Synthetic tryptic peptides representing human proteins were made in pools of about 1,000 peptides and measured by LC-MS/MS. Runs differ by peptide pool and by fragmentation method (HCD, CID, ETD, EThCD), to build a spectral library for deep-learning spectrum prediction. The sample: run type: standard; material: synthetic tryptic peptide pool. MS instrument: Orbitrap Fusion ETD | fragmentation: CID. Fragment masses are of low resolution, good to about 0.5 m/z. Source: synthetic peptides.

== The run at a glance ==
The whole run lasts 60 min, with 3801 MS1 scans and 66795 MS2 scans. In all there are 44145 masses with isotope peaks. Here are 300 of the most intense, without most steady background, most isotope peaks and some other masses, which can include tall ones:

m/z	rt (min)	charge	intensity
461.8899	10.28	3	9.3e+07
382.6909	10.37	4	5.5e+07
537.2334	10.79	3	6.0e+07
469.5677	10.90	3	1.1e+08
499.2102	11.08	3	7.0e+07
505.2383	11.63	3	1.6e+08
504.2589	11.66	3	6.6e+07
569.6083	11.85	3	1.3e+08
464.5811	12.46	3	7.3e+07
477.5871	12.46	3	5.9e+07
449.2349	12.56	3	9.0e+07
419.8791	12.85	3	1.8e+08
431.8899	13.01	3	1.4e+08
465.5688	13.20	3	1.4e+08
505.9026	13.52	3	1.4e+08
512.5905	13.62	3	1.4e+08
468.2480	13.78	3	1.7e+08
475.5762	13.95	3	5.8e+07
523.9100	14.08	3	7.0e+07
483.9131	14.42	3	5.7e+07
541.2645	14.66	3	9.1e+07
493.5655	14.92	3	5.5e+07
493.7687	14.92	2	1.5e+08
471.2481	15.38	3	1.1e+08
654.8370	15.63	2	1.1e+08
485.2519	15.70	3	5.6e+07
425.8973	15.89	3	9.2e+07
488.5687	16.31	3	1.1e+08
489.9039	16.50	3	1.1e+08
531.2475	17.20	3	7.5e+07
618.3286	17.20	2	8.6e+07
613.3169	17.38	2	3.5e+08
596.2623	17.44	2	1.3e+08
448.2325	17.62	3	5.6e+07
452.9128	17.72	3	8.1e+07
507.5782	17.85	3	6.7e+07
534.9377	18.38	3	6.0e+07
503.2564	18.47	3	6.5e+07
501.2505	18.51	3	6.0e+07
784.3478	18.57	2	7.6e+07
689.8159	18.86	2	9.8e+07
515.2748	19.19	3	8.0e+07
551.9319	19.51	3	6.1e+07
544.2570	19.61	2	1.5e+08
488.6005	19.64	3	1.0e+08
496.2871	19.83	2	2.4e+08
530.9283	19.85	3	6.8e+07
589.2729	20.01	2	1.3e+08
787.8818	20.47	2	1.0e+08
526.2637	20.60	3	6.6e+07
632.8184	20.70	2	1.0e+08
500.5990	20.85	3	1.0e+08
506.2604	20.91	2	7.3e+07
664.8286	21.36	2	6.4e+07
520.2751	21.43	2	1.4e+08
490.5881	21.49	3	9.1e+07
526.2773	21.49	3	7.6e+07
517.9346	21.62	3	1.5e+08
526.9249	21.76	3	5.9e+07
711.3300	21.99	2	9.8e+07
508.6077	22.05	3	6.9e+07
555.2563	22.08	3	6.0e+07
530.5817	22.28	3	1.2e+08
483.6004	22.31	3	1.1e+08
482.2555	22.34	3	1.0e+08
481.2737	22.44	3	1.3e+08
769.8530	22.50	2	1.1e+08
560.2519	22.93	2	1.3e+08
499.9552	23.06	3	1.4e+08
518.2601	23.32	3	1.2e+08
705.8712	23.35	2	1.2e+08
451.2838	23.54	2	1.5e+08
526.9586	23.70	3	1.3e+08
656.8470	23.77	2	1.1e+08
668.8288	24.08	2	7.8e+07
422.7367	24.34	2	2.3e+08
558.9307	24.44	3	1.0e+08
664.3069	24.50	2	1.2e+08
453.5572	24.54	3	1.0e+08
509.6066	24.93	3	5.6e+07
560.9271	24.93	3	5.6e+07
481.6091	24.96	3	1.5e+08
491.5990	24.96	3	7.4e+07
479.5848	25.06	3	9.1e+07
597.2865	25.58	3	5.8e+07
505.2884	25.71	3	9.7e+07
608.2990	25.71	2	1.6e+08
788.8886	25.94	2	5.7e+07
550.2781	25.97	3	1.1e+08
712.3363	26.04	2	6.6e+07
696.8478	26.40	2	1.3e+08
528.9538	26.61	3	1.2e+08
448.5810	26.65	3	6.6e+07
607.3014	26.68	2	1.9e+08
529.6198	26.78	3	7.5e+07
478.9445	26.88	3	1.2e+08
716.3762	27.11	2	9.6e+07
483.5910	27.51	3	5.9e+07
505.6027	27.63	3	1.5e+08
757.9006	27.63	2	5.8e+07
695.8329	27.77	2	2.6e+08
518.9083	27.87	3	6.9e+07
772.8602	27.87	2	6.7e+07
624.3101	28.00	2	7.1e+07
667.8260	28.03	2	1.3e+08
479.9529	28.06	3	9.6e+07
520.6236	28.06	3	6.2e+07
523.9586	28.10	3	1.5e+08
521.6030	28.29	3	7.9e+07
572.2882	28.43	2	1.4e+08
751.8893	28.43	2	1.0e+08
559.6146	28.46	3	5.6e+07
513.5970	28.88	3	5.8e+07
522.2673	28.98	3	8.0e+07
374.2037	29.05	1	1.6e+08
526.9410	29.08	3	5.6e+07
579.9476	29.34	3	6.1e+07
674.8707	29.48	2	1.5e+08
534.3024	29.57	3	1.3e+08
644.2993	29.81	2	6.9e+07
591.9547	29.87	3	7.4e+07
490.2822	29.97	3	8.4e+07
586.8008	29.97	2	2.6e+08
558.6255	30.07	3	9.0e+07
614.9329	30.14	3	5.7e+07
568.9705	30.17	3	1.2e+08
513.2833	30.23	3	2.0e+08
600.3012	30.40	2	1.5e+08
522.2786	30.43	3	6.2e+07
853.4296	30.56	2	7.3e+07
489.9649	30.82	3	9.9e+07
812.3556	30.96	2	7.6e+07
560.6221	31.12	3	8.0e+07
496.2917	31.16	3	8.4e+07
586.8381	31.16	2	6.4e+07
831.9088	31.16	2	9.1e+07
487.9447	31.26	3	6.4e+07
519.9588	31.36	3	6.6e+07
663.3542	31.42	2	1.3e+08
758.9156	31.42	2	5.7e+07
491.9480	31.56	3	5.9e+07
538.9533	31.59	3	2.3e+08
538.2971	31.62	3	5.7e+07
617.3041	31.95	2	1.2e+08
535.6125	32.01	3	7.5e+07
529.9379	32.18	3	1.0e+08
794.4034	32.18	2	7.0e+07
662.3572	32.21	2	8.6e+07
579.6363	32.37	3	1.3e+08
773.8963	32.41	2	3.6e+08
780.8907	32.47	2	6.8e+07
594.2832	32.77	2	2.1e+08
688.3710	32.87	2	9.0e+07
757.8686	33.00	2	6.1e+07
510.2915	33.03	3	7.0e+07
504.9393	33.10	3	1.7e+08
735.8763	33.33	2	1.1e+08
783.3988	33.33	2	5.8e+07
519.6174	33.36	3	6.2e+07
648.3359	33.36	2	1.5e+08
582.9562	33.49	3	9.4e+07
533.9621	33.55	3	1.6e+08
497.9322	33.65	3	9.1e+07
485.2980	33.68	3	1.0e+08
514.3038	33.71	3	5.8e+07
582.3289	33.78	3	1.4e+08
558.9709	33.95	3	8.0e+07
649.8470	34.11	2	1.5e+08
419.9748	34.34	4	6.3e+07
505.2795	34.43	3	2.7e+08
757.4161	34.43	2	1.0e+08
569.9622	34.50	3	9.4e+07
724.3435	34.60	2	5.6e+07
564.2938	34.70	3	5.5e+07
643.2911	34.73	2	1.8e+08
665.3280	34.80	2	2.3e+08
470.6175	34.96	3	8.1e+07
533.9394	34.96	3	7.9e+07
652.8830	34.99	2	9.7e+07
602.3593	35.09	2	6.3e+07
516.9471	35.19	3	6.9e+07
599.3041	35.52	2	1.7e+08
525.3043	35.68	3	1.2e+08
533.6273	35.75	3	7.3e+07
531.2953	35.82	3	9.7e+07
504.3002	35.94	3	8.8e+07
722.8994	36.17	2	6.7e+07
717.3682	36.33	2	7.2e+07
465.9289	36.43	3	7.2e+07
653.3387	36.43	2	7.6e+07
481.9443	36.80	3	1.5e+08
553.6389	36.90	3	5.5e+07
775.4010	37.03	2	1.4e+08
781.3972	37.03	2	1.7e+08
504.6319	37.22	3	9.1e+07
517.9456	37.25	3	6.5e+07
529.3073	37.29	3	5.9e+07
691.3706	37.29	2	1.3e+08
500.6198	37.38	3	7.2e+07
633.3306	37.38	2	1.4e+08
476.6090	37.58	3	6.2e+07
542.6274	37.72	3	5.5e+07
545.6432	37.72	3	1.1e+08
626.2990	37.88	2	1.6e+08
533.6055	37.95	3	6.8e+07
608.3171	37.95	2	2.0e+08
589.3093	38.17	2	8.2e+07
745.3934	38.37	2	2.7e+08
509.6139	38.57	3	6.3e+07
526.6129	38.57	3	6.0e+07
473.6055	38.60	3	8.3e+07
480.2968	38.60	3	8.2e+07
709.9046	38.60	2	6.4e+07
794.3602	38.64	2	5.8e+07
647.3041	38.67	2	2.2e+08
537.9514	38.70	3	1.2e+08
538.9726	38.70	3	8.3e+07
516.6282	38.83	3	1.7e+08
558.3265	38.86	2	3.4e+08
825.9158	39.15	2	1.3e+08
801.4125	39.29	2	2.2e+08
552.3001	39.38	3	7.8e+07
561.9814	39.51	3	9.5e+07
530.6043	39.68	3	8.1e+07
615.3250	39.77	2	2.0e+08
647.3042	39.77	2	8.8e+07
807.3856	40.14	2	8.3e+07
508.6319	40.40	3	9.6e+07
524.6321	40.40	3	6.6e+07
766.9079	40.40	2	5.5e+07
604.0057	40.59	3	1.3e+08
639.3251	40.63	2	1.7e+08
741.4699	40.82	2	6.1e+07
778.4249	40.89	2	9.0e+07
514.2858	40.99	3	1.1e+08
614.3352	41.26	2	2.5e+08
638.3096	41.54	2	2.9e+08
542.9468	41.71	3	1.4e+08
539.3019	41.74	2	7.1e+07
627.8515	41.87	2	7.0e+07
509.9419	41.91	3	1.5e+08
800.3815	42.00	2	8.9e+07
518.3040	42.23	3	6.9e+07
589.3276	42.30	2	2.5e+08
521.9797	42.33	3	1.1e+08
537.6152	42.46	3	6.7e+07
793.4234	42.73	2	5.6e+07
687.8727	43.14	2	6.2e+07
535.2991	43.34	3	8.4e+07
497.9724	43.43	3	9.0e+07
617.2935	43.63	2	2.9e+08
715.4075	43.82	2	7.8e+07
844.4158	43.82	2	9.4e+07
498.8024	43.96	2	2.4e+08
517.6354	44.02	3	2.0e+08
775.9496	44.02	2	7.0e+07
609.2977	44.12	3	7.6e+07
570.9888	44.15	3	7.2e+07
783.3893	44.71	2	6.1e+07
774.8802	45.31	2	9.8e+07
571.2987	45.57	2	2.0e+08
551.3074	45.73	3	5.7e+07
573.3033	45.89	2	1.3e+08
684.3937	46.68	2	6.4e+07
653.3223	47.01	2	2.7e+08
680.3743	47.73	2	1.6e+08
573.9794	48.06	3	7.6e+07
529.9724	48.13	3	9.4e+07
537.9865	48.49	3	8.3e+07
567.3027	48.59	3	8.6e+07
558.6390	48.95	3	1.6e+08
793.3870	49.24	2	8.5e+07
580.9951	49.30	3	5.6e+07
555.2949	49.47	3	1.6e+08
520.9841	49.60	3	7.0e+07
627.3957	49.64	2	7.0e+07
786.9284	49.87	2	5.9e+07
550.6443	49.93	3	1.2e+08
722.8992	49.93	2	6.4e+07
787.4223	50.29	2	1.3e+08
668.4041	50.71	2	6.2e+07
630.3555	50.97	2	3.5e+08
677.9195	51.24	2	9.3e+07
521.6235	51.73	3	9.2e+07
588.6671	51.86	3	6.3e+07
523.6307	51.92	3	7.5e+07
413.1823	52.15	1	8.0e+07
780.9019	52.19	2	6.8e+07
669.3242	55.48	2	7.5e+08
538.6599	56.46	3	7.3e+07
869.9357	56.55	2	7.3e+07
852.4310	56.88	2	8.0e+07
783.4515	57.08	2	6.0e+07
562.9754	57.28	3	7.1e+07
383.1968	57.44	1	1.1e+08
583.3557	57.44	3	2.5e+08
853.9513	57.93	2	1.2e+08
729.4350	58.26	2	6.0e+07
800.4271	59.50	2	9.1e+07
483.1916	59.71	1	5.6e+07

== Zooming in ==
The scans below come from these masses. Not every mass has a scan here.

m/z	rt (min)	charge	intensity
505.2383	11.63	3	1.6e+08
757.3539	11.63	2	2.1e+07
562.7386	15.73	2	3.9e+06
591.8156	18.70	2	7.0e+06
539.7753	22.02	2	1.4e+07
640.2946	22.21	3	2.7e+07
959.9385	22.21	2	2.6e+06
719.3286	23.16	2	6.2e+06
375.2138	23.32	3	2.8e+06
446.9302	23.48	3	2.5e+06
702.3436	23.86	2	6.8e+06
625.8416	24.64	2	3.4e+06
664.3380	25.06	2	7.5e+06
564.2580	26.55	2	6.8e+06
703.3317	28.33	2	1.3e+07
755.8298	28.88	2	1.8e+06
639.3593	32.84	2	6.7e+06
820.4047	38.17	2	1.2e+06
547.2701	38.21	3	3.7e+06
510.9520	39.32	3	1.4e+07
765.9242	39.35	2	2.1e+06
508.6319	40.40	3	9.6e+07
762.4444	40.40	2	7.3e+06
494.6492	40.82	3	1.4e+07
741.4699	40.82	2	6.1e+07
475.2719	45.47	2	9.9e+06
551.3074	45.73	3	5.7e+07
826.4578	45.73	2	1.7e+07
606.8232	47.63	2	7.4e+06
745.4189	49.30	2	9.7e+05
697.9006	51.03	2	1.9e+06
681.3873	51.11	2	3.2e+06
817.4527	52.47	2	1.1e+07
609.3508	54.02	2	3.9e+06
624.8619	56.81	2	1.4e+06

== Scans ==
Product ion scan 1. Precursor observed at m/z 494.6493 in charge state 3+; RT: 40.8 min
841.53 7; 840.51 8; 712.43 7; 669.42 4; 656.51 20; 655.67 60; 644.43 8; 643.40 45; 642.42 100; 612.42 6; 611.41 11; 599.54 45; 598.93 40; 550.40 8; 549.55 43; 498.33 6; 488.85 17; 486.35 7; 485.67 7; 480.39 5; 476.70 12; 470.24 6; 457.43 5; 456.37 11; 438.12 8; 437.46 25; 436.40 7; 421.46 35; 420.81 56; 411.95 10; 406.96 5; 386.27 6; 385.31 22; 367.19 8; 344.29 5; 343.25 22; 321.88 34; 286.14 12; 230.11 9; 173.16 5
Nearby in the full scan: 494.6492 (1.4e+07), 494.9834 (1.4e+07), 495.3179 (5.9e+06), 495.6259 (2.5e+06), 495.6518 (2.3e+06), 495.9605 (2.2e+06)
Fragment assignments:
- y6, 642.42
- y6++, 321.88
- y8++ +TK, 436.40
- y10++ +IL, 549.55
- y11++ +V, 598.93
- y12++ +I, 655.67
- y12+++, 437.46
- b2 +GD, 173.16
- b3 +I, 286.14
- b4 +V, 385.31
- b5 +I, 498.33
- b6 +L, 611.41
- b7 +T, 712.43
- b8 +K, 840.51
- b8++, 420.81
- b4-H2O, 367.19
- b8-H2O++, 411.95
- precursor-H2O+++, 488.85
- b4 13C, 386.27
- y6 13C, 643.40
Ranking: {"GDIVILTKPLVVSK": "very strong"}

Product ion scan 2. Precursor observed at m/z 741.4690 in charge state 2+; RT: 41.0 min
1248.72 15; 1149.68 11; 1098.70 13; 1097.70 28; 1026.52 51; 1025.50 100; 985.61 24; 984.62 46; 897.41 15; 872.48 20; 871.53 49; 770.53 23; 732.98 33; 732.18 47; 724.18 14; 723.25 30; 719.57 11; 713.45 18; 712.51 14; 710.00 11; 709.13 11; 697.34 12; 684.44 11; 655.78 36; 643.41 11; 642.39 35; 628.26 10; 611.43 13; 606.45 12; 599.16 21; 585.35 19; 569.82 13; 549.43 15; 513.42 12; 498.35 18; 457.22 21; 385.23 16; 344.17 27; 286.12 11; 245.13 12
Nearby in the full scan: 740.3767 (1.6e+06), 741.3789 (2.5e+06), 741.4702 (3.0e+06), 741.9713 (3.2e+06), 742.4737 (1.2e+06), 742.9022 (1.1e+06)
Same neutral mass as scan 1, in a different charge state and at about the same time. The peaks in common include that scan's b4, b5, b6, b7, y6, y10++, y11++ and y12++.
Fragment assignments:
- y6, 642.39
- y7 +K, 770.53
- y8 +T, 871.53
- y9 +L, 984.62
- y10 +I, 1097.70
- y10++, 549.43
- y11++ +V, 599.16
- y12++ +I, 655.78
- y13++ +D, 713.45
- b3 +GDI, 286.12
- b4 +V, 385.23
- b5 +I, 498.35
- b6 +L, 611.43
- b7 +T, 712.51
- b11, 1149.68
- b12 +V, 1248.72
- a7, 684.44
- precursor-H2O++, 732.18
- y6 13C, 643.41
- y8 13C, 872.48
- y9 13C, 985.61
- y10 13C, 1098.70
Ranking: {"GDIVILTKPLVVSK": "very strong"}

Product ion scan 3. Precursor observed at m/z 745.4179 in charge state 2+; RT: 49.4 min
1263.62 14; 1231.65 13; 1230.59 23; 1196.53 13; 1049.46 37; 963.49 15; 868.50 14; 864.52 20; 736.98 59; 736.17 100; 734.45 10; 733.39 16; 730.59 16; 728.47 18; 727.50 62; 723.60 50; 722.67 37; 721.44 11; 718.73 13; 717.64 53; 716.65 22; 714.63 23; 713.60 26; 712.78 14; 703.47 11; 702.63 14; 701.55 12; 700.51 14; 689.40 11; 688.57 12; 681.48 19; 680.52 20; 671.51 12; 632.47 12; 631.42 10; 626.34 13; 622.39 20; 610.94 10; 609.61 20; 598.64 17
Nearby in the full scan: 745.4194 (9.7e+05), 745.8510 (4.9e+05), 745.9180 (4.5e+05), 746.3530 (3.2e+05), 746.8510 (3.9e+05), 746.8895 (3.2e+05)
Fragment assignments:
- y5, 622.39
- y7 +LE, 864.52
- y8 +V, 963.49
- y11 +NGE, 1263.62
- y11++, 632.47
- b6, 626.34
- b8 +LE, 868.50
- b11 +SFQ, 1230.59
- y6-H2O, 733.39
- b7-H2O, 721.44
- precursor-H2O++, 736.17
- b11 13C, 1231.65
Ranking: {"ILNGEVLESFQKL": "very strong"}

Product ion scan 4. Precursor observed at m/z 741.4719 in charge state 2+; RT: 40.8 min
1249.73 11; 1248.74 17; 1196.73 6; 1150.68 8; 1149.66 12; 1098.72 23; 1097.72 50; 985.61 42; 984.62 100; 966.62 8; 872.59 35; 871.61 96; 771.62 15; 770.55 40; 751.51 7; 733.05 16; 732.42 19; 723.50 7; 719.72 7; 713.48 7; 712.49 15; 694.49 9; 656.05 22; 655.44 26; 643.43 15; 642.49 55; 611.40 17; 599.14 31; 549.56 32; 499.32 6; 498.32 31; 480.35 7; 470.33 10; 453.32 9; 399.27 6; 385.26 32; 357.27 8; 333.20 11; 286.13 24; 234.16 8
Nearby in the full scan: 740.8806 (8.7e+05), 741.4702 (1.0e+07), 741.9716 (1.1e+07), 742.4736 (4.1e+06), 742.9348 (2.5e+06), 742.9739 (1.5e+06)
The same neutral mass as scan 1, at another charge and at about the same time. The peaks in common include that scan's b4, b5, b6, b7, y6, y10++, y11++ and y12++.
Fragment assignments:
- y2 +SK, 234.16
- y3 +V, 333.20
- y6 +PLV, 642.49
- y7 +K, 770.55
- y8 +T, 871.61
- y9 +L, 984.62
- y10 +I, 1097.72
- y10++, 549.56
- y11 +V, 1196.73
- y11++, 599.14
- y12++ +I, 655.44
- b3 +GDI, 286.13
- b4 +V, 385.26
- b5 +I, 498.32
- b6 +L, 611.40
- b7 +T, 712.49
- b11, 1149.66
- b12 +V, 1248.74
- y9-H2O, 966.62
- b5-H2O, 480.35
- b7-H2O, 694.49
- a4, 357.27
- a5, 470.33
- precursor-H2O++, 732.42
- b5 13C, 499.32
- y6 13C, 643.43
- b7 13C, 713.48
- y7 13C, 771.62
- y8 13C, 872.59
- y9 13C, 985.61
- y10 13C, 1098.72
- b11 13C, 1150.68
- b12 13C, 1249.73
Ranking: {"GDIVILTKPLVVSK": "very strong"}

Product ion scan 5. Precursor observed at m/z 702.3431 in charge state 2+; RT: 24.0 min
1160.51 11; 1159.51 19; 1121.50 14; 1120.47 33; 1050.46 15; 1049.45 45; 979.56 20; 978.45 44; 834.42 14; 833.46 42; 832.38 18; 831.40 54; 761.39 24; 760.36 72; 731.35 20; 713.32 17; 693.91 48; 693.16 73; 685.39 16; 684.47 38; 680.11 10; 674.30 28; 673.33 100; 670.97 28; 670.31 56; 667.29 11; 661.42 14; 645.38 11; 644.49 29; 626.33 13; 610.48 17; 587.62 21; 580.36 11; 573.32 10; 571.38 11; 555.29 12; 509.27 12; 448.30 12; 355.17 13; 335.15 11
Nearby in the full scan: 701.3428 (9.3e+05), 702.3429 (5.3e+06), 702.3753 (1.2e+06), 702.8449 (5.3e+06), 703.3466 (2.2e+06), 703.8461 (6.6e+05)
Fragment assignments:
- y2 +C(+57.02)R, 335.15
- y3 +L, 448.30
- y5 +PQ, 673.33
- y6 +S, 760.36
- y7 +A, 831.40
- y8 +M(+15.99), 978.45
- y9 +A, 1049.45
- y10 +A, 1120.47
- y11++ +V, 610.48
- b4, 355.17
- b6 +AM(+15.99), 573.32
- b8 +AS, 731.35
- b6-H2O, 555.29
- b7-H2O, 626.33
- b8-H2O, 713.32
- precursor-H2O++, 693.16
- y5 13C, 674.30
- y6 13C, 761.39
- y7 13C, 832.38
- y8 13C, 979.56
- y9 13C, 1050.46
- y10 13C, 1121.50
Ranking: {"PSVAAM(+15.99)ASPQLC(+57.02)R": "very strong"}

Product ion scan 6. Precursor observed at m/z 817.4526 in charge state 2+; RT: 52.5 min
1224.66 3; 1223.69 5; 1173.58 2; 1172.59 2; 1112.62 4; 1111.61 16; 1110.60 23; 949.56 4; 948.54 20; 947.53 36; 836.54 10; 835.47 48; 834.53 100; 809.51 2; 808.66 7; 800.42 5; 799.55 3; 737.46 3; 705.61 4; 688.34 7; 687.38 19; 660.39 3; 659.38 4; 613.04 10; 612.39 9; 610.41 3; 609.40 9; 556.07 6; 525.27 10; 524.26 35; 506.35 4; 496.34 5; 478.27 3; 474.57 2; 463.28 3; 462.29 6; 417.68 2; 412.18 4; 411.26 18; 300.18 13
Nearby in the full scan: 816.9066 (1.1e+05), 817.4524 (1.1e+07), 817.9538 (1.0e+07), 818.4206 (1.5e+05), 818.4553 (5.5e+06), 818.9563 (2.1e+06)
Fragment assignments:
- y4, 462.29
- y5 +F, 609.40
- y6 +K, 737.46
- y7 +P, 834.53
- y7++, 417.68
- y8 +L, 947.53
- y9 +Y, 1110.60
- y9++, 556.07
- y10 +L, 1223.69
- y10++, 612.39
- y12++ +GE, 705.61
- b4, 411.26
- b5 +L, 524.26
- b6 +Y, 687.38
- b7 +L, 800.42
- b10 +PKF, 1172.59
- b5-H2O, 506.35
- a5, 496.34
- a6, 659.38
- precursor-H2O++, 808.66
- b4 13C, 412.18
- y4 13C, 463.28
- b5 13C, 525.27
- y5 13C, 610.41
- b6 13C, 688.34
- y7 13C, 835.47
- y8 13C, 948.54
- y9 13C, 1111.61
- b10 13C, 1173.58
- y10 13C, 1224.66
Ranking: {"E(-18.01)IGELYLPKFSISR": "moderate", "EIGE(-18.01)LYLPKFSISR": "very weak"}

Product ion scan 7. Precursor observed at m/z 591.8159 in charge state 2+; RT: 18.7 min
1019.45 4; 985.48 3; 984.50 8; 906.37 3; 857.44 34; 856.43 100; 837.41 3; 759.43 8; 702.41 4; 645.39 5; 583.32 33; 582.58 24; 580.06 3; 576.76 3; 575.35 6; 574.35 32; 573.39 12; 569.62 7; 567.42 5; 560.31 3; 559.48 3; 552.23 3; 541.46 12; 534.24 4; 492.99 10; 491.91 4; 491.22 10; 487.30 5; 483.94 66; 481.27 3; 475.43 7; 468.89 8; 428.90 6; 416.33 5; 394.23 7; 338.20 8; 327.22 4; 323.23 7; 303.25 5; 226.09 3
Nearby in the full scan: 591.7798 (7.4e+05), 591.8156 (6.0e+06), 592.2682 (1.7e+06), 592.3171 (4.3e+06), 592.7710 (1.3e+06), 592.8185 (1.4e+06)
Fragment assignments:
- y2 +QR, 303.25
- y3 +L, 416.33
- y4 +A, 487.30
- y5 +S, 574.35
- y6 +A, 645.39
- y6++, 323.23
- y7 +G, 702.41
- y8 +G, 759.43
- y9 +P, 856.43
- y9++, 428.90
- y10 +Q, 984.50
- y10++, 492.99
- y11++ +P, 541.46
- b3 +TPQ, 327.22
- b5 +PG, 481.27
- y10-H2O++, 483.94
- precursor-H2O++, 582.58
- y5 13C, 575.35
- y9 13C, 857.44
- y10 13C, 985.48
Ranking: {"TPQPGGASALQR": "very strong"}

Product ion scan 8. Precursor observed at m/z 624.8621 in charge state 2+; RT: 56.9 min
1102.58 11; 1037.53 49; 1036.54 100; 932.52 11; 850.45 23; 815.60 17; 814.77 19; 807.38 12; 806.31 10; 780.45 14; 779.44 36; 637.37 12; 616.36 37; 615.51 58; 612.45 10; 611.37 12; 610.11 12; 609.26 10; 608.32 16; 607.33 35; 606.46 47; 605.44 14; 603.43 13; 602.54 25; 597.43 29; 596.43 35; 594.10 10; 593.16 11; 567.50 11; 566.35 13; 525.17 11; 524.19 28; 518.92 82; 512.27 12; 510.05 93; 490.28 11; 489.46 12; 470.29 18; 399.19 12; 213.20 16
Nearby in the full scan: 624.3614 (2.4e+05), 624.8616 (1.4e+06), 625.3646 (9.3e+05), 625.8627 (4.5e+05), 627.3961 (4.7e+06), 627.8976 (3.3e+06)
Fragment assignments:
- y6, 779.44
- y7 +A, 850.45
- y8 +W, 1036.54
- y8++, 518.92
- b2 +VI, 213.20
- b3 +W, 399.19
- b4 +A, 470.29
- b7 +YWL, 932.52
- b9 +GL, 1102.58
- precursor-H2O++, 615.51
- y6 13C, 780.45
- y8 13C, 1037.53
Ranking: {"VIWAYWLGLK": "very strong"}

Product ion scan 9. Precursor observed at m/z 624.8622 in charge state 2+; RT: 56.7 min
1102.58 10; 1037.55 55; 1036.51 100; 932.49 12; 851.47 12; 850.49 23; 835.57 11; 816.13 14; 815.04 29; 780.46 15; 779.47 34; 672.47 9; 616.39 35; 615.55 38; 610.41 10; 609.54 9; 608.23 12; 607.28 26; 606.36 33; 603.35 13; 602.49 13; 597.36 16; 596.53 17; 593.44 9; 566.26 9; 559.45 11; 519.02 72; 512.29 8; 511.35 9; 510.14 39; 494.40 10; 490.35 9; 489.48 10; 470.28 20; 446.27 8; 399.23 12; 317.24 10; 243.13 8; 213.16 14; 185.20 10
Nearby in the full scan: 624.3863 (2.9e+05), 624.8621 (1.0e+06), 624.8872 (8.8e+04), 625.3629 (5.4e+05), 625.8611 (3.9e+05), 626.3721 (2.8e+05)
The same precursor as scan 8 and at about the same time. Shared peaks include that scan's b3, b4, b7, b9, y6, y7, y8 and y8++.
Fragment assignments:
- y3 +GLK, 317.24
- y6 +YWL, 779.47
- y7 +A, 850.49
- y8 +W, 1036.51
- y8++, 519.02
- b2 +VI, 213.16
- b3 +W, 399.23
- b4 +A, 470.28
- b7 +YWL, 932.49
- b9 +GL, 1102.58
- y2-NH3, 243.13
- a2, 185.20
- precursor-H2O++, 615.55
- y6 13C, 780.46
- y7 13C, 851.47
- y8 13C, 1037.55
Ranking: {"VIWAYWLGLK": "very strong"}

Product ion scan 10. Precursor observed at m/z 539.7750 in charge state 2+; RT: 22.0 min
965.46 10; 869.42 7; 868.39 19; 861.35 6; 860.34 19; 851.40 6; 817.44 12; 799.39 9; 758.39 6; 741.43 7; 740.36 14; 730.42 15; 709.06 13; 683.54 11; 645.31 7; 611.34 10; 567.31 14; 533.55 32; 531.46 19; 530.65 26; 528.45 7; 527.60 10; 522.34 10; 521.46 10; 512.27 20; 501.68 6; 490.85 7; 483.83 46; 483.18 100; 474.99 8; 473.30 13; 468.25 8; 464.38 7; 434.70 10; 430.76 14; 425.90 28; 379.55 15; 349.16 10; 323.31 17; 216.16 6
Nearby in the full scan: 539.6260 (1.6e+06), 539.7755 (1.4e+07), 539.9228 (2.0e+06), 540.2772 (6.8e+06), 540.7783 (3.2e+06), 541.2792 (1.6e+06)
Fragment assignments:
- y3 +SKD, 349.16
- y4 +Y, 512.27
- y5 +V, 611.34
- y6 +E, 740.36
- y7 +Q, 868.39
- y7++, 434.70
- y8 +P, 965.46
- y8++, 483.18
- b4, 468.25
- b5 +V, 567.31
- b6 +Y, 730.42
- b7 +S, 817.44
- b8++ +K, 473.30
- y7-NH3, 851.40
- y7-H2O++, 425.90
- b7-H2O, 799.39
- precursor-H2O++, 530.65
- y6 13C, 741.43
- y7 13C, 869.42
Ranking: {"LPQEVYSKD": "very strong"}

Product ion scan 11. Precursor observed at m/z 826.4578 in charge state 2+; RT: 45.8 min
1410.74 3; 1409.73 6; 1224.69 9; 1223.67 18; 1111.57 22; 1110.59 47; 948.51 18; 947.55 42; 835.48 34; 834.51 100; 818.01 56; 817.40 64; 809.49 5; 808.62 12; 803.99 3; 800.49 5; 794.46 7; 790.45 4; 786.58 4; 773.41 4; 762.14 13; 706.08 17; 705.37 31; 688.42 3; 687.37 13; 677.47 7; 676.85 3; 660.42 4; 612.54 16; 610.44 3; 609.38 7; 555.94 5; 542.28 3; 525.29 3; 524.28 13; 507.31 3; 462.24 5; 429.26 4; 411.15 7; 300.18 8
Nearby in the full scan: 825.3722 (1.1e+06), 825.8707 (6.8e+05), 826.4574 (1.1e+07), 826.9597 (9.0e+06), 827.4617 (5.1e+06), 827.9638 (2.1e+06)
Fragment assignments:
- y4, 462.24
- y5 +F, 609.38
- y7 +PK, 834.51
- y8 +L, 947.55
- y9 +Y, 1110.59
- y9++, 555.94
- y10 +L, 1223.67
- y10++, 612.54
- y11++ +E, 676.85
- y12 +G, 1409.73
- y13++ +I, 762.14
- b3 +EIG, 300.18
- b4 +E, 429.26
- b5 +L, 542.28
- b6 +Y, 705.37
- b4-H2O, 411.15
- b5-H2O, 524.28
- b6-H2O, 687.37
- b7-H2O, 800.49
- a7, 790.45
- precursor-H2O++, 817.40
- y5 13C, 610.44
- b6-H2O 13C, 688.42
- y7 13C, 835.48
- y8 13C, 948.51
- y9 13C, 1111.57
- y10 13C, 1224.69
- y12 13C, 1410.74
Ranking: {"EIGELYLPKFSISR": "very strong"}

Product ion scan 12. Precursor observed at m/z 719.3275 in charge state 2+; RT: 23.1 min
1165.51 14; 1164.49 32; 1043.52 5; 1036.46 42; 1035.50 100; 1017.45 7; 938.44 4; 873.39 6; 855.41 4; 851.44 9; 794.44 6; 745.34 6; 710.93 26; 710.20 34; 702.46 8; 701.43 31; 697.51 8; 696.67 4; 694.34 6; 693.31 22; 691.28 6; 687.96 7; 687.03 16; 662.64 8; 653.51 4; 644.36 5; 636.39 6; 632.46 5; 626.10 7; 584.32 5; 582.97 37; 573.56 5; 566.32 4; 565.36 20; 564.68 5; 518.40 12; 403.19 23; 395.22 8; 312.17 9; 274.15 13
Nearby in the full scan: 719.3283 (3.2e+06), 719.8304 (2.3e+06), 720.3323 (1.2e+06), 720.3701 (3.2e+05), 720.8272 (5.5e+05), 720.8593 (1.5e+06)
Fragment assignments:
- y3 +M(+31.99)GR, 395.22
- y5 +GI, 565.36
- y6 +A, 636.39
- y7 +G, 693.31
- y8 +T, 794.44
- y9 +G, 851.44
- y10 +S, 938.44
- y11 +P, 1035.50
- y11++, 518.40
- y12 +E, 1164.49
- y12++, 582.97
- b2 +LC(+57.02), 274.15
- b3 +E, 403.19
- b6 +PSG, 644.36
- b7 +T, 745.34
- b9 +GA, 873.39
- b11 +GI, 1043.52
- y11-H2O, 1017.45
- b9-H2O, 855.41
- precursor-H2O++, 710.20
- y5 13C, 566.32
- y7 13C, 694.34
- y11 13C, 1036.46
- y12 13C, 1165.51
Ranking: {"LC(+57.02)EPSGTGAGIM(+31.99)GR": "strong"}

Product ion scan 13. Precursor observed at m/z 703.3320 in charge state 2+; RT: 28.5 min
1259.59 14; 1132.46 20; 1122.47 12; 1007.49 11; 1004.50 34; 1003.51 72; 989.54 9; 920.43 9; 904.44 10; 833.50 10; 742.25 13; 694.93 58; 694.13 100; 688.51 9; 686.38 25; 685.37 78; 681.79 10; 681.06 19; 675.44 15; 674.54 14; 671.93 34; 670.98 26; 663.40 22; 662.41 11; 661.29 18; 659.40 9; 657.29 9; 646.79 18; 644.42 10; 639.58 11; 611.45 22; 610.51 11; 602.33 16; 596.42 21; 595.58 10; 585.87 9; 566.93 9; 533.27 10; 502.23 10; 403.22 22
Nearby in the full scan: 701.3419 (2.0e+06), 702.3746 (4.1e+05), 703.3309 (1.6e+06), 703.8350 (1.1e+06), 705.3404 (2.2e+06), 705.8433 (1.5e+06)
Compared with scan 12, the neutral mass is about 31.99 Da lighter. Shared peaks include that scan's b3. Moved by the same mass, divided by the ion's charge: that scan's y5 to 533.27, y7 to 661.29, y11 to 1003.51, y11++ to 502.23, y12 to 1132.46.
Fragment assignments:
- y5, 533.27
- y7 +GA, 661.29
- y11, 1003.51
- y11++, 502.23
- y12 +E, 1132.46
- y12++, 566.93
- y13++ +C(+57.02), 646.79
- b3 +LC(+57.02)E, 403.22
- b6 or y7-NH3, 644.42
- precursor-H2O++, 694.13
- y11 13C, 1004.50
Ranking: {"LC(+57.02)EPSGTGAGIMGR": "strong"}

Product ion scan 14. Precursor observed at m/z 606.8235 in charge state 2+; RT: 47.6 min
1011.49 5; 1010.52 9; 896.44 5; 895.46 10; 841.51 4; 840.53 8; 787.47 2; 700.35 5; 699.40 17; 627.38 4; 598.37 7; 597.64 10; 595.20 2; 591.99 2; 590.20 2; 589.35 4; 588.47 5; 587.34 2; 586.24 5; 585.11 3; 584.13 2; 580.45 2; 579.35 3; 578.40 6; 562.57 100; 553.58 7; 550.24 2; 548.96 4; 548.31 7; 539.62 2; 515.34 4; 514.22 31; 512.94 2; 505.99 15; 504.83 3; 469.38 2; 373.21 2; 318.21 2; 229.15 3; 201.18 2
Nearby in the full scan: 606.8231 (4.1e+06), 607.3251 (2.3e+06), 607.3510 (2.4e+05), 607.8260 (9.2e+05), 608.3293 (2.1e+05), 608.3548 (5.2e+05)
Fragment assignments:
- y3 +DLA, 318.21
- y5 +PV, 514.22
- y6 +L, 627.38
- y8 +GR, 840.53
- b3 +DAW, 373.21
- b5 +GR, 586.24
- b6 +L, 699.40
- b8 +PV, 895.46
- b9 +D, 1010.52
- b9++, 505.99
- b10++ +L, 562.57
- y9-H2O++, 504.83
- precursor-H2O++, 597.64
- y5 13C, 515.34
- b5 13C, 587.34
- b6 13C, 700.35
- y8 13C, 841.51
- b8 13C, 896.44
- b9 13C, 1011.49
Ranking: {"DAWGRLPVDLA": "very strong"}

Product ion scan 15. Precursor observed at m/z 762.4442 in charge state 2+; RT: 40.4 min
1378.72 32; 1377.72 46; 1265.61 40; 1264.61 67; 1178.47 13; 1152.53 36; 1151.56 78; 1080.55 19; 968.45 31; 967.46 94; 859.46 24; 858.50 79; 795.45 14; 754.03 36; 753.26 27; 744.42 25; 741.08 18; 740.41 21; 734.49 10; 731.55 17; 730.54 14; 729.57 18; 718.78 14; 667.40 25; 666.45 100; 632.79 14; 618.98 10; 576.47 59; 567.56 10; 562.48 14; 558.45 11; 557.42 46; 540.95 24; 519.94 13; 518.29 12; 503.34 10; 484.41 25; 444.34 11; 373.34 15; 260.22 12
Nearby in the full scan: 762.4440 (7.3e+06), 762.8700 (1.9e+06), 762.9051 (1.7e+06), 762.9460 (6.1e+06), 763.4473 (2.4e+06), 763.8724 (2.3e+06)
Fragment assignments:
- y2 +LK, 260.22
- y3 +L, 373.34
- y4 +A, 444.34
- y5 +I, 557.42
- y7 +GD, 729.57
- y8 +E, 858.50
- b6, 666.45
- b7 +E, 795.45
- b9 +GD, 967.46
- b9++, 484.41
- b10 +I, 1080.55
- b10++, 540.95
- b11 +A, 1151.56
- b11++, 576.47
- b12 +L, 1264.61
- b13 +L, 1377.72
- precursor-H2O++, 753.26
- y5 13C, 558.45
- b6 13C, 667.40
- y8 13C, 859.46
- b9 13C, 968.45
- b11 13C, 1152.53
- b12 13C, 1265.61
- b13 13C, 1378.72
Ranking: {"PIRALDEGDIALLK": "very strong"}

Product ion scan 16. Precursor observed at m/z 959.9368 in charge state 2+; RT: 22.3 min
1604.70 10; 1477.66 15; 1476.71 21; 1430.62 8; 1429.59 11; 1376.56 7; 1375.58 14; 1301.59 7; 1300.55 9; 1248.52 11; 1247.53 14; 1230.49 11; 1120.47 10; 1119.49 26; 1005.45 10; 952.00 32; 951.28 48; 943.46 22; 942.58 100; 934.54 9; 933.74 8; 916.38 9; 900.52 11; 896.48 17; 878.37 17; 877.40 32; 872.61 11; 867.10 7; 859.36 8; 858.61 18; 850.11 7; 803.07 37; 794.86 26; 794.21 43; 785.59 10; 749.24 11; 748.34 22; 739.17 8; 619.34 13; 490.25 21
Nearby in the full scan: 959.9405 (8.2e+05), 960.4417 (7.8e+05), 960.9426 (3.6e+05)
Fragment assignments:
- y3 +WER, 490.25
- y4 +E, 619.34
- y5 +E, 748.34
- y6 +E, 877.40
- y7 +K, 1005.45
- y8 +N, 1119.49
- y9 +Q, 1247.53
- y10 +Q, 1375.58
- y11 +T, 1476.71
- y11++, 739.17
- y12 +Q, 1604.70
- y12++, 803.07
- y13++ +Q, 867.10
- b10, 1300.55
- b11 +E, 1429.59
- y9-NH3, 1230.49
- b7-H2O, 896.48
- precursor-H2O++, 951.28
- y5 13C, 749.24
- y6 13C, 878.37
- y8 13C, 1120.47
- y9 13C, 1248.52
- b10 13C, 1301.59
- y10 13C, 1376.56
- b11 13C, 1430.62
- y11 13C, 1477.66
Ranking: {"WQQTQQNKEEEWER": "very strong"}

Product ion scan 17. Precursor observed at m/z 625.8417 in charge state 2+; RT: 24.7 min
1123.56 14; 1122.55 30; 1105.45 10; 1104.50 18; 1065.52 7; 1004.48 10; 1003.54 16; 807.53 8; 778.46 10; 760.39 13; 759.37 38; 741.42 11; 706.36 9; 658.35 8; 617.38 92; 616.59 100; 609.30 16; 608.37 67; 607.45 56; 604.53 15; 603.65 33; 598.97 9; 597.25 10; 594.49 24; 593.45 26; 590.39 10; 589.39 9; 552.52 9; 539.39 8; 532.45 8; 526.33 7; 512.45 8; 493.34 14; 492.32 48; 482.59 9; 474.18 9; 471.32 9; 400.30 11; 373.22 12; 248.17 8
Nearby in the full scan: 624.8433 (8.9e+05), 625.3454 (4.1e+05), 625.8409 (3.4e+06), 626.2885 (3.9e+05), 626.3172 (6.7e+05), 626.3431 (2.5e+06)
Fragment assignments:
- y2 +TK, 248.17
- y4 +PF, 492.32
- y5 +T, 593.45
- y6 +L, 706.36
- y7 +T, 807.53
- y10 +SGN, 1065.52
- y11 +G, 1122.55
- b7, 658.35
- b8 +T, 759.37
- b10 +PF, 1003.54
- b11 +T, 1104.50
- y4-H2O, 474.18
- b8-H2O, 741.42
- precursor-H2O++, 616.59
- y4 13C, 493.34
- b8 13C, 760.39
- b10 13C, 1004.48
- b11 13C, 1105.45
- y11 13C, 1123.56
Ranking: {"KGSGNTLTPFTK": "very strong"}

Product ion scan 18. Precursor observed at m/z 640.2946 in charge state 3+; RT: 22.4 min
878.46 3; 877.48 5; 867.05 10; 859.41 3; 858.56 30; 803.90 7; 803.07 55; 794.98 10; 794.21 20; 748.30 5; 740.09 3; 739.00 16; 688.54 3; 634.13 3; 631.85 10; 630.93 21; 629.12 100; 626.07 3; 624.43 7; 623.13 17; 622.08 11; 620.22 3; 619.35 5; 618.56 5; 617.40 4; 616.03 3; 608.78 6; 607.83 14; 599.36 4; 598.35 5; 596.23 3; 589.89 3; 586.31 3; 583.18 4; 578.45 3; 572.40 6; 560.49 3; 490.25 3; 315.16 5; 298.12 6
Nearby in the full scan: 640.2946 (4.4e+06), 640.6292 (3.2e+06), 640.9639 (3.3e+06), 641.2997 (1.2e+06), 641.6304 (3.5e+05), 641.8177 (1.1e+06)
Same neutral mass as scan 16, at another charge and at about the same time. Shared peaks include that scan's y3, y5, y6, y11++, y12++ and y13++.
Fragment assignments:
- y3 +WER, 490.25
- y5 +EE, 748.30
- y6 +E, 877.48
- y8++ +NK, 560.49
- y9++ +Q, 624.43
- y10++ +Q, 688.54
- y11++ +T, 739.00
- y12++ +Q, 803.07
- y13++ +Q, 867.05
- b2 +WQ, 315.16
- b9++, 586.31
- b2-NH3, 298.12
- y12-H2O++ or y12-NH3++, 794.21
- y6 13C, 878.46
Ranking: {"WQQTQQNKEEEWER": "very strong"}

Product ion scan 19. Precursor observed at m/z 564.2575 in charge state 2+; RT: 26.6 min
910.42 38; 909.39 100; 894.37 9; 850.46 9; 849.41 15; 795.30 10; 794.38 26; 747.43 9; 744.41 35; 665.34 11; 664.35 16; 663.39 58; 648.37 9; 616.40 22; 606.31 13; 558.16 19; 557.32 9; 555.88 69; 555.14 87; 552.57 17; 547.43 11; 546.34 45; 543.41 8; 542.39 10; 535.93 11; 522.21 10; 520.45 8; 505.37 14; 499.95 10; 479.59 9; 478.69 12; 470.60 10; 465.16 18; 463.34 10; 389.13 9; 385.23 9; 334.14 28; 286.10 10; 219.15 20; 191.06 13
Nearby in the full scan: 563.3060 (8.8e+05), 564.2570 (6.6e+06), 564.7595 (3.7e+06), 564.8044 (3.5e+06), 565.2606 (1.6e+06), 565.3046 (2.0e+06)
Fragment assignments:
- y5, 505.37
- y6 +T, 606.31
- y7 +G, 663.39
- y8 +M, 794.38
- y9 +D, 909.39
- b2 +SM, 219.15
- b3 +D, 334.14
- b4 +M, 465.16
- b5 +G, 522.21
- b9, 894.37
- a2, 191.06
- precursor-H2O++, 555.14
- y7 13C, 664.35
- y8 13C, 795.30
- y9 13C, 910.42
Ranking: {"SMDMGTSALSK": "very strong"}

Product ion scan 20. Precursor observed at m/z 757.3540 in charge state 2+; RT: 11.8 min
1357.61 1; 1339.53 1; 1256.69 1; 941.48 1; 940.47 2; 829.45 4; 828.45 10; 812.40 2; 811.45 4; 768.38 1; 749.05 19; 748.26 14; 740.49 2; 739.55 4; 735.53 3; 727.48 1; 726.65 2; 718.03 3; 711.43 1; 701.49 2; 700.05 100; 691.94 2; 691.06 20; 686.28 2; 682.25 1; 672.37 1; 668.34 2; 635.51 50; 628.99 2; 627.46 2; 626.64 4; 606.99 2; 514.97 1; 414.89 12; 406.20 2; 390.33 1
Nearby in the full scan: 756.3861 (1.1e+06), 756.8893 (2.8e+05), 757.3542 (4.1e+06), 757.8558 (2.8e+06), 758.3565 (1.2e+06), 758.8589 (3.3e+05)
Fragment assignments:
- y7, 828.45
- y7++, 414.89
- y12++, 635.51
- y13++ +E, 700.05
- b7, 686.28
- y7-NH3, 811.45
- y13-H2O++, 691.06
- precursor-H2O++, 748.26
- y7-NH3 13C, 812.40
- y7 13C, 829.45
Ranking: {"DEGPSAEGPQRNTR": "very strong"}

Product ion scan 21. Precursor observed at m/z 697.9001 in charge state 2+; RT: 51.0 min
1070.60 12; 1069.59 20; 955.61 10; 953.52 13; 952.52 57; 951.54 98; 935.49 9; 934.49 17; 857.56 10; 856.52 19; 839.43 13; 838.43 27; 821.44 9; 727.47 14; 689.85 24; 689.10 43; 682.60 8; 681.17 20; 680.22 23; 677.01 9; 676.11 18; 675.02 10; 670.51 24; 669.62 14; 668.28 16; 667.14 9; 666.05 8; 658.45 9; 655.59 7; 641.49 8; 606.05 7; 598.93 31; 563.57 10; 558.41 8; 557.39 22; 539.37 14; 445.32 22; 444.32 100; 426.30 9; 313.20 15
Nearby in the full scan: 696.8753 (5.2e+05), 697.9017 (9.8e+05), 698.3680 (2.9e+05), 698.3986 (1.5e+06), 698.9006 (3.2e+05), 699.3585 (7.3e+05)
Fragment assignments:
- y4, 444.32
- y5 +L, 557.39
- y6 +L, 670.51
- y7 +G, 727.47
- y8 +E, 856.52
- y9 +V, 955.61
- y10 +N, 1069.59
- b6, 668.28
- b8 +GL, 838.43
- b9 +L, 951.54
- y4-H2O, 426.30
- b8-NH3, 821.44
- b9-NH3, 934.49
- b5 or y5-H2O, 539.37
- precursor-H2O++, 689.10
- y4 13C, 445.32
- y5 13C, 558.41
- b8 13C, 839.43
- y8 13C, 857.56
- b9-NH3 13C, 935.49
- b9 13C, 952.52
- y10 13C, 1070.60
Ranking: {"DPINVEGLLPSKI": "very strong"}

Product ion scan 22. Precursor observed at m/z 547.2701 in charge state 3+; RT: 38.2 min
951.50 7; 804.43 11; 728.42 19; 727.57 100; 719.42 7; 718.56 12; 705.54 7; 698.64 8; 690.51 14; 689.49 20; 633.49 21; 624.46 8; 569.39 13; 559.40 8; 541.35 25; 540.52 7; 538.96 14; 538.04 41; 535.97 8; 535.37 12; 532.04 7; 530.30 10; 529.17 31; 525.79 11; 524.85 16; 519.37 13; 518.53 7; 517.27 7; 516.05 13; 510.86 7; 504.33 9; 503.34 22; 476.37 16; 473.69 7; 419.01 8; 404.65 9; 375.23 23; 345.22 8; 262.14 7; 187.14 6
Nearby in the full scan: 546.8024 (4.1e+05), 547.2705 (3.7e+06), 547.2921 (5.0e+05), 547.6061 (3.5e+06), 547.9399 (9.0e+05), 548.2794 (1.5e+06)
Fragment assignments:
- y2 +SR, 262.14
- y3 +L, 375.23
- y4 +Q, 503.34
- y5 +W, 689.49
- y5++, 345.22
- y6 +D, 804.43
- y11++, 727.57
- y12+++ +V, 518.53
- b2 +SV, 187.14
- b7++, 419.01
- b8 +D, 951.50
- b8++, 476.37
- b9++ +W, 569.39
- b10++ +Q, 633.49
- y11-H2O++, 718.56
- b10-H2O++, 624.46
- precursor-H2O+++, 541.35
- y4 13C, 504.33
Ranking: {"SVGRSWYDWQLSR": "very strong"}

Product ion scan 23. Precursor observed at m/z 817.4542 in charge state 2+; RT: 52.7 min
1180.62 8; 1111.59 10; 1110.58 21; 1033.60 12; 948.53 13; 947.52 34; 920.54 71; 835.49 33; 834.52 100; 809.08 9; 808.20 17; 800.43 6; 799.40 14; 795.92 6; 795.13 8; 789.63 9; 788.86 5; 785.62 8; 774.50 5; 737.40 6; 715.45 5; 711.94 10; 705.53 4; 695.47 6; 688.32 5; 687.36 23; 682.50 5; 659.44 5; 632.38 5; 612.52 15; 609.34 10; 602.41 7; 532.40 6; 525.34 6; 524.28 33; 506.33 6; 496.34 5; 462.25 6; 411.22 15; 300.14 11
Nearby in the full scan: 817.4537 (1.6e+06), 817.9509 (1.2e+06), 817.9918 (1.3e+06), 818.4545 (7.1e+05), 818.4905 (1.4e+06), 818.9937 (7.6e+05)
Relative to scan 11, the neutral mass is about 18.01 Da lighter. Recurring here: scan 11's y4, y5, y7, y8, y9 and y10++. Moved by the same mass: scan 11's b4 to 411.22, b5 to 524.28, b6 to 687.36.
Fragment assignments:
- y4, 462.25
- y5 +F, 609.34
- y6 +K, 737.40
- y7 +P, 834.52
- y8 +L, 947.52
- y9 +Y, 1110.58
- y10++ +L, 612.52
- y12++ +GE, 705.53
- b4, 411.22
- b5 +L, 524.28
- b6 +Y, 687.36
- b7 +L, 800.43
- b5-H2O, 506.33
- a5, 496.34
- a6, 659.44
- b5 13C, 525.34
- b6 13C, 688.32
- y7 13C, 835.49
- y8 13C, 948.53
- y9 13C, 1111.59
Ranking: {"E(-18.01)IGELYLPKFSISR": "moderate", "EIGE(-18.01)LYLPKFSISR": "very weak"}

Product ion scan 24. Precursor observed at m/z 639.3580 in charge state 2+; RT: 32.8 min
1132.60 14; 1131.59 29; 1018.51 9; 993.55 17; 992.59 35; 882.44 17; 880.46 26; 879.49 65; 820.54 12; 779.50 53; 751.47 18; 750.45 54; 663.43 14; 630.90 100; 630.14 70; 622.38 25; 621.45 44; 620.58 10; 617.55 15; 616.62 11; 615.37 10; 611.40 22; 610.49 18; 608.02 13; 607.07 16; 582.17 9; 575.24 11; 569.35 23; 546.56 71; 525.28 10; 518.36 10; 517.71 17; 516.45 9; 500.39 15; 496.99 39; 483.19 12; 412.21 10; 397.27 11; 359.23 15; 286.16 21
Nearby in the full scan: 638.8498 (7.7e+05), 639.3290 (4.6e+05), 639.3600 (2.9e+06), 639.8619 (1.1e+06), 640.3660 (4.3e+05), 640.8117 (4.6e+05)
Fragment assignments:
- y4, 516.45
- y5 +F, 663.43
- y6 +S, 750.45
- y7 +E, 879.49
- y8 +L, 992.59
- y8++, 496.99
- y9++ +V, 546.56
- b3 +GEV, 286.16
- b6 +LES, 615.37
- b9 +FQK, 1018.51
- b10 +L, 1131.59
- precursor-H2O++, 630.14
- y6 13C, 751.47
- y7 13C, 880.46
- y8 13C, 993.55
- b10 13C, 1132.60
Ranking: {"GEVLESFQKLK": "very strong"}

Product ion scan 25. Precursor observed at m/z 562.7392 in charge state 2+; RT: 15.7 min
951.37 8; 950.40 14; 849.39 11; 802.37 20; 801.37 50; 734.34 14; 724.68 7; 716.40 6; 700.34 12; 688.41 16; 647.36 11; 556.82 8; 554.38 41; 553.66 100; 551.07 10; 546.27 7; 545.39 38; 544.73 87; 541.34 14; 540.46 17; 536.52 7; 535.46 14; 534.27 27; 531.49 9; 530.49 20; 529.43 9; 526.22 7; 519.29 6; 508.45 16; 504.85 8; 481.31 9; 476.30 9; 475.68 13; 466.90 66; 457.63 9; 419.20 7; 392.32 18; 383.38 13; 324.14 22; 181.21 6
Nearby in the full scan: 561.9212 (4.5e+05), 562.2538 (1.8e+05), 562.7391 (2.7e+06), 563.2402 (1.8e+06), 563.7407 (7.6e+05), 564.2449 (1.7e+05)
Fragment assignments:
- y3 +EDR, 419.20
- y4 +D, 534.27
- y5 +L, 647.36
- y5++, 324.14
- y6 +S, 734.34
- y7 +D, 849.39
- y8++ +T, 475.68
- y9++ +S, 519.29
- y6-H2O, 716.40
- y8-H2O++, 466.90
- y8 or b9, 950.40
- precursor-H2O++, 553.66
Ranking: {"SSTDSLDEDR": "very strong"}

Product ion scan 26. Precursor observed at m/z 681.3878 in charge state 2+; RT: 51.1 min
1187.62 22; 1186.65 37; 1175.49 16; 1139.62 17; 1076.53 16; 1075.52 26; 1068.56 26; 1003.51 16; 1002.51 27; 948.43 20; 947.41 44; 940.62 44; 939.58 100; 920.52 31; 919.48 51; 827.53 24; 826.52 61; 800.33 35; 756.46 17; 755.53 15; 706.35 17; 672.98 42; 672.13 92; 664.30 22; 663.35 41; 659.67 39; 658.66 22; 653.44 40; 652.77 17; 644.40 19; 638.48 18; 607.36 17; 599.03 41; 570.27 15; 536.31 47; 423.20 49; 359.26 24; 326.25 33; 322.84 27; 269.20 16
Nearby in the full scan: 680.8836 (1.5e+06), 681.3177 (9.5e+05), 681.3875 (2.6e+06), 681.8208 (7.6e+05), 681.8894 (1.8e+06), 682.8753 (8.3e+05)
Fragment assignments:
- y4, 423.20
- y5 +I, 536.31
- y6 +A, 607.36
- b7, 755.53
- b8 +A, 826.52
- b9 +I, 939.58
- b10 +E, 1068.56
- b11 +A, 1139.62
- b12++ +G, 599.03
- precursor-H2O++, 672.13
- b8 13C, 827.53
- b9 13C, 940.62
Ranking: {"ALEVTKLAIEAGF": "very strong"}

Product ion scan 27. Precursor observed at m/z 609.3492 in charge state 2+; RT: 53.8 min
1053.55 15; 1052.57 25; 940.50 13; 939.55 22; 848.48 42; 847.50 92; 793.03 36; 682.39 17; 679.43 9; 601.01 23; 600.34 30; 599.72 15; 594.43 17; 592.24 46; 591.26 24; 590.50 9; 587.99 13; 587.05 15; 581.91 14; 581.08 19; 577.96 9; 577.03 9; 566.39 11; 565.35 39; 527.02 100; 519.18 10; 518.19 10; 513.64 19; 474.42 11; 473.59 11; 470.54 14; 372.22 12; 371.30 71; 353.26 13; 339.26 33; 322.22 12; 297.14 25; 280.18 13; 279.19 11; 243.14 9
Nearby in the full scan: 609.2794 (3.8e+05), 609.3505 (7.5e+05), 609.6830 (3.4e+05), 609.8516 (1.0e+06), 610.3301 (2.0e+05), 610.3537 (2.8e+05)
Fragment assignments:
- y2 +LF, 279.19
- y7, 847.50
- b3 +KEI, 371.30
- b5 +PP, 565.35
- b6 +N, 679.43
- b8 +FL, 939.55
- b9 +L, 1052.57
- b9++, 527.02
- b3-H2O, 353.26
- precursor-H2O++, 600.34
- b3 13C, 372.22
- b5 13C, 566.39
- y7 13C, 848.48
- b8 13C, 940.50
- b9 13C, 1053.55
Ranking: {"KEIPPNFLLF": "strong"}

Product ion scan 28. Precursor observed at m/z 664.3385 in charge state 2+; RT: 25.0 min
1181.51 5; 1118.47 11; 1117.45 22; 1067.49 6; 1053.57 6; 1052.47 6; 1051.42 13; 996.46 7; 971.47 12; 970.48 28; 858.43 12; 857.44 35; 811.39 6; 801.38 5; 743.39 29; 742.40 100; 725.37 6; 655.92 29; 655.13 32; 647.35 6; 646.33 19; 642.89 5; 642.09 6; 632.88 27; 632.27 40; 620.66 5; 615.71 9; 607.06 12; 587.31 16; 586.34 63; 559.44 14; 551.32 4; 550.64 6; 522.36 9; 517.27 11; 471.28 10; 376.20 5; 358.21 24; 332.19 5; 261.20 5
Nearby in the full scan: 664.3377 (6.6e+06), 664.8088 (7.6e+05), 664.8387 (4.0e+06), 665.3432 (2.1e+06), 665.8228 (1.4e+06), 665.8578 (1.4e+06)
Fragment assignments:
- y2 +NK, 261.20
- y3 +A, 332.19
- y5 +GQ, 517.27
- y7 +PQ, 742.40
- y8 +D, 857.44
- y9 +I, 970.48
- y10 +M(+15.99), 1117.45
- y10++, 559.44
- y11++ +L, 615.71
- b3 +PLM(+15.99), 358.21
- b4 +I, 471.28
- b5 +D, 586.34
- b7 +PQ, 811.39
- b9 +GQ, 996.46
- b10 +A, 1067.49
- b11 +N, 1181.51
- y7-NH3, 725.37
- precursor-H2O++, 655.13
- b5 13C, 587.31
- y7 13C, 743.39
- y8 13C, 858.43
- y9 13C, 971.47
- y10 13C, 1118.47
Ranking: {"PLM(+15.99)IDPQGQANK": "very strong"}

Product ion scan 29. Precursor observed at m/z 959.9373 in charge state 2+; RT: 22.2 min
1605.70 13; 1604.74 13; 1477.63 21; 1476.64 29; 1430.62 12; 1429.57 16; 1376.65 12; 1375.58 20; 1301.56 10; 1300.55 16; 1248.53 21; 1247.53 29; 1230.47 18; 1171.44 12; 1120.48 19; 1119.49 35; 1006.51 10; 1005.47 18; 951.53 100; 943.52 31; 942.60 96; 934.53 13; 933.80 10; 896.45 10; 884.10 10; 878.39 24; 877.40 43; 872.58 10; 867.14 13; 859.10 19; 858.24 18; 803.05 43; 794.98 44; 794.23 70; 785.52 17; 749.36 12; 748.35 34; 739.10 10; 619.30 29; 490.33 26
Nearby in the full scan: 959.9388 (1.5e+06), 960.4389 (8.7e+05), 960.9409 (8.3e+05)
Same precursor as scan 16 and at about the same time. The peaks in common include that scan's y8, y9, y10, y11, y11++, y12, y12++ and y13++.
Fragment assignments:
- y3 +WER, 490.33
- y4 +E, 619.30
- y5 +E, 748.35
- y6 +E, 877.40
- y7 +K, 1005.47
- y8 +N, 1119.49
- y9 +Q, 1247.53
- y10 +Q, 1375.58
- y11 +T, 1476.64
- y11++, 739.10
- y12 +Q, 1604.74
- y12++, 803.05
- y13++ +Q, 867.14
- b9, 1171.44
- b10 +E, 1300.55
- b11 +E, 1429.57
- y9-NH3, 1230.47
- b7-H2O, 896.45
- y5 13C, 749.36
- y6 13C, 878.39
- y7 13C, 1006.51
- y8 13C, 1120.48
- y9 13C, 1248.53
- b10 13C, 1301.56
- y10 13C, 1376.65
- b11 13C, 1430.62
- y11 13C, 1477.63
- y12 13C, 1605.70
Ranking: {"WQQTQQNKEEEWER": "very strong"}

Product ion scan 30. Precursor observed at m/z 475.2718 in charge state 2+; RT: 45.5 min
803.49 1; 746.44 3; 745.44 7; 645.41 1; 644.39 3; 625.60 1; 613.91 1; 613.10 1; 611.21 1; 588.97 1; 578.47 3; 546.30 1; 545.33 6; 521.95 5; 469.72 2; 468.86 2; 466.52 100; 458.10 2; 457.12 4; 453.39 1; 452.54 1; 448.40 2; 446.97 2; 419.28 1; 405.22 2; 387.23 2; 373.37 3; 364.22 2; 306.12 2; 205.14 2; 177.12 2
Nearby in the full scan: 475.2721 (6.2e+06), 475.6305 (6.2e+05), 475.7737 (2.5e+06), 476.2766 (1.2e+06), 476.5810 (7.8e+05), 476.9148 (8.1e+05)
Fragment assignments: none made
Ranking: unidentified

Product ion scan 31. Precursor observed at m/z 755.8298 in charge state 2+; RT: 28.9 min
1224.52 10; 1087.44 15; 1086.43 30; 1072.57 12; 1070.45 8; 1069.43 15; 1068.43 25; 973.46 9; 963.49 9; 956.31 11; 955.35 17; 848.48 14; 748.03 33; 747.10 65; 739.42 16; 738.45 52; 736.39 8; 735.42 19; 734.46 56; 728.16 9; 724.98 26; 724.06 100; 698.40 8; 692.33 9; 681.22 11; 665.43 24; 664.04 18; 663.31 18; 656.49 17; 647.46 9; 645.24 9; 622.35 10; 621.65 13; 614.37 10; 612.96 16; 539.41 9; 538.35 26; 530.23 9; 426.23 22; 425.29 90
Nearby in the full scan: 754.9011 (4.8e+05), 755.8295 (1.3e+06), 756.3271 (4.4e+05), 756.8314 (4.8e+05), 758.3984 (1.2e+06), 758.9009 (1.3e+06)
Fragment assignments:
- y3 +RSY, 425.29
- y4 +I, 538.35
- y6 +PV, 734.46
- y7 +N, 848.48
- y8 +D, 963.49
- b5, 663.31
- b8 +NPV, 973.46
- b9 +I, 1086.43
- b11++ +RS, 665.43
- b4-H2O, 530.23
- b5-H2O, 645.24
- b8-H2O, 955.35
- b9-H2O, 1068.43
- b10-H2O, 1224.52
- precursor-H2O++, 747.10
- y3 13C, 426.23
- y4 13C, 539.41
- y6 13C, 735.42
- b8-H2O 13C, 956.31
- b9 13C, 1087.44
Ranking: {"EC(+57.02)EEDNPVIRSY": "very strong"}

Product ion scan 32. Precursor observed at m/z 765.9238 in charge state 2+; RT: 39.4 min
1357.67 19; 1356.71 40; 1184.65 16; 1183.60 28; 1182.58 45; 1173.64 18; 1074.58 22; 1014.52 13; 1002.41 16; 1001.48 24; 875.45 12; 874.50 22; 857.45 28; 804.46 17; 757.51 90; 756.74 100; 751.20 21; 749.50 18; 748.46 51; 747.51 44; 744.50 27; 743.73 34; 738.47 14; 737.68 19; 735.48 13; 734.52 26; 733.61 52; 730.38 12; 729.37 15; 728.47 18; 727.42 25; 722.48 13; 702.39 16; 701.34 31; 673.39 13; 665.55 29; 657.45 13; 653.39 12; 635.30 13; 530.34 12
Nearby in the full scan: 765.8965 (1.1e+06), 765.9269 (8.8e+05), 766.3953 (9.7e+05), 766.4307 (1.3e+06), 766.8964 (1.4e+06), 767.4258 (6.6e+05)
Fragment assignments:
- y7, 727.42
- y8 +F, 874.50
- y10 +TV, 1074.58
- y11 +V, 1173.64
- y12++ +R, 665.55
- y13++ +N, 722.48
- b6, 657.45
- b7 +F, 804.46
- b9 +PI, 1014.52
- b13, 1356.71
- y8-NH3, 857.45
- a5, 530.34
- precursor-H2O++, 756.74
- y8 13C, 875.45
- b13 13C, 1357.67
Ranking: {"SNRVTVFPIGIGDR": "very strong"}

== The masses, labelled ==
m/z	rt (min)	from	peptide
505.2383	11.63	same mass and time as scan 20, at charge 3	DEGPSAEGPQRNTR
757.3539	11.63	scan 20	DEGPSAEGPQRNTR
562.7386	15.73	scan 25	SSTDSLDEDR
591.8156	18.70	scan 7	TPQPGGASALQR
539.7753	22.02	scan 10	LPQEVYSKD
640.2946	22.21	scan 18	WQQTQQNKEEEWER
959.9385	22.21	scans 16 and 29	WQQTQQNKEEEWER
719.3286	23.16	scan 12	LC(+57.02)EPSGTGAGIM(+31.99)GR
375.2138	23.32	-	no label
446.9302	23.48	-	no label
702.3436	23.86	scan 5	PSVAAM(+15.99)ASPQLC(+57.02)R
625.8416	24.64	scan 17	KGSGNTLTPFTK
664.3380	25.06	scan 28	PLM(+15.99)IDPQGQANK
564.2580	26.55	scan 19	SMDMGTSALSK
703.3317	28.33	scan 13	LC(+57.02)EPSGTGAGIMGR
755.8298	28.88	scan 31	EC(+57.02)EEDNPVIRSY
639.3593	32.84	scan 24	GEVLESFQKLK
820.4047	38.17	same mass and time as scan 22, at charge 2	SVGRSWYDWQLSR
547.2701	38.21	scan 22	SVGRSWYDWQLSR
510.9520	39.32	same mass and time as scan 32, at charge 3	SNRVTVFPIGIGDR
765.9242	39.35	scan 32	SNRVTVFPIGIGDR
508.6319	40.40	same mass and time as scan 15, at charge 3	PIRALDEGDIALLK
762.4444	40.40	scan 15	PIRALDEGDIALLK
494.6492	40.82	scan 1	GDIVILTKPLVVSK
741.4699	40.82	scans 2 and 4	GDIVILTKPLVVSK
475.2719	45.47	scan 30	no label
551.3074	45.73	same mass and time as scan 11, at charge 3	EIGELYLPKFSISR
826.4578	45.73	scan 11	EIGELYLPKFSISR
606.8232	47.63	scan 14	DAWGRLPVDLA
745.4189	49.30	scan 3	ILNGEVLESFQKL
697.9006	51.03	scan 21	DPINVEGLLPSKI
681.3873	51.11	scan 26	ALEVTKLAIEAGF
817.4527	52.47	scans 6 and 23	E(-18.01)IGELYLPKFSISR (site uncertain)
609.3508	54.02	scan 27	KEIPPNFLLF
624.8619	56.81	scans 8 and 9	VIWAYWLGLK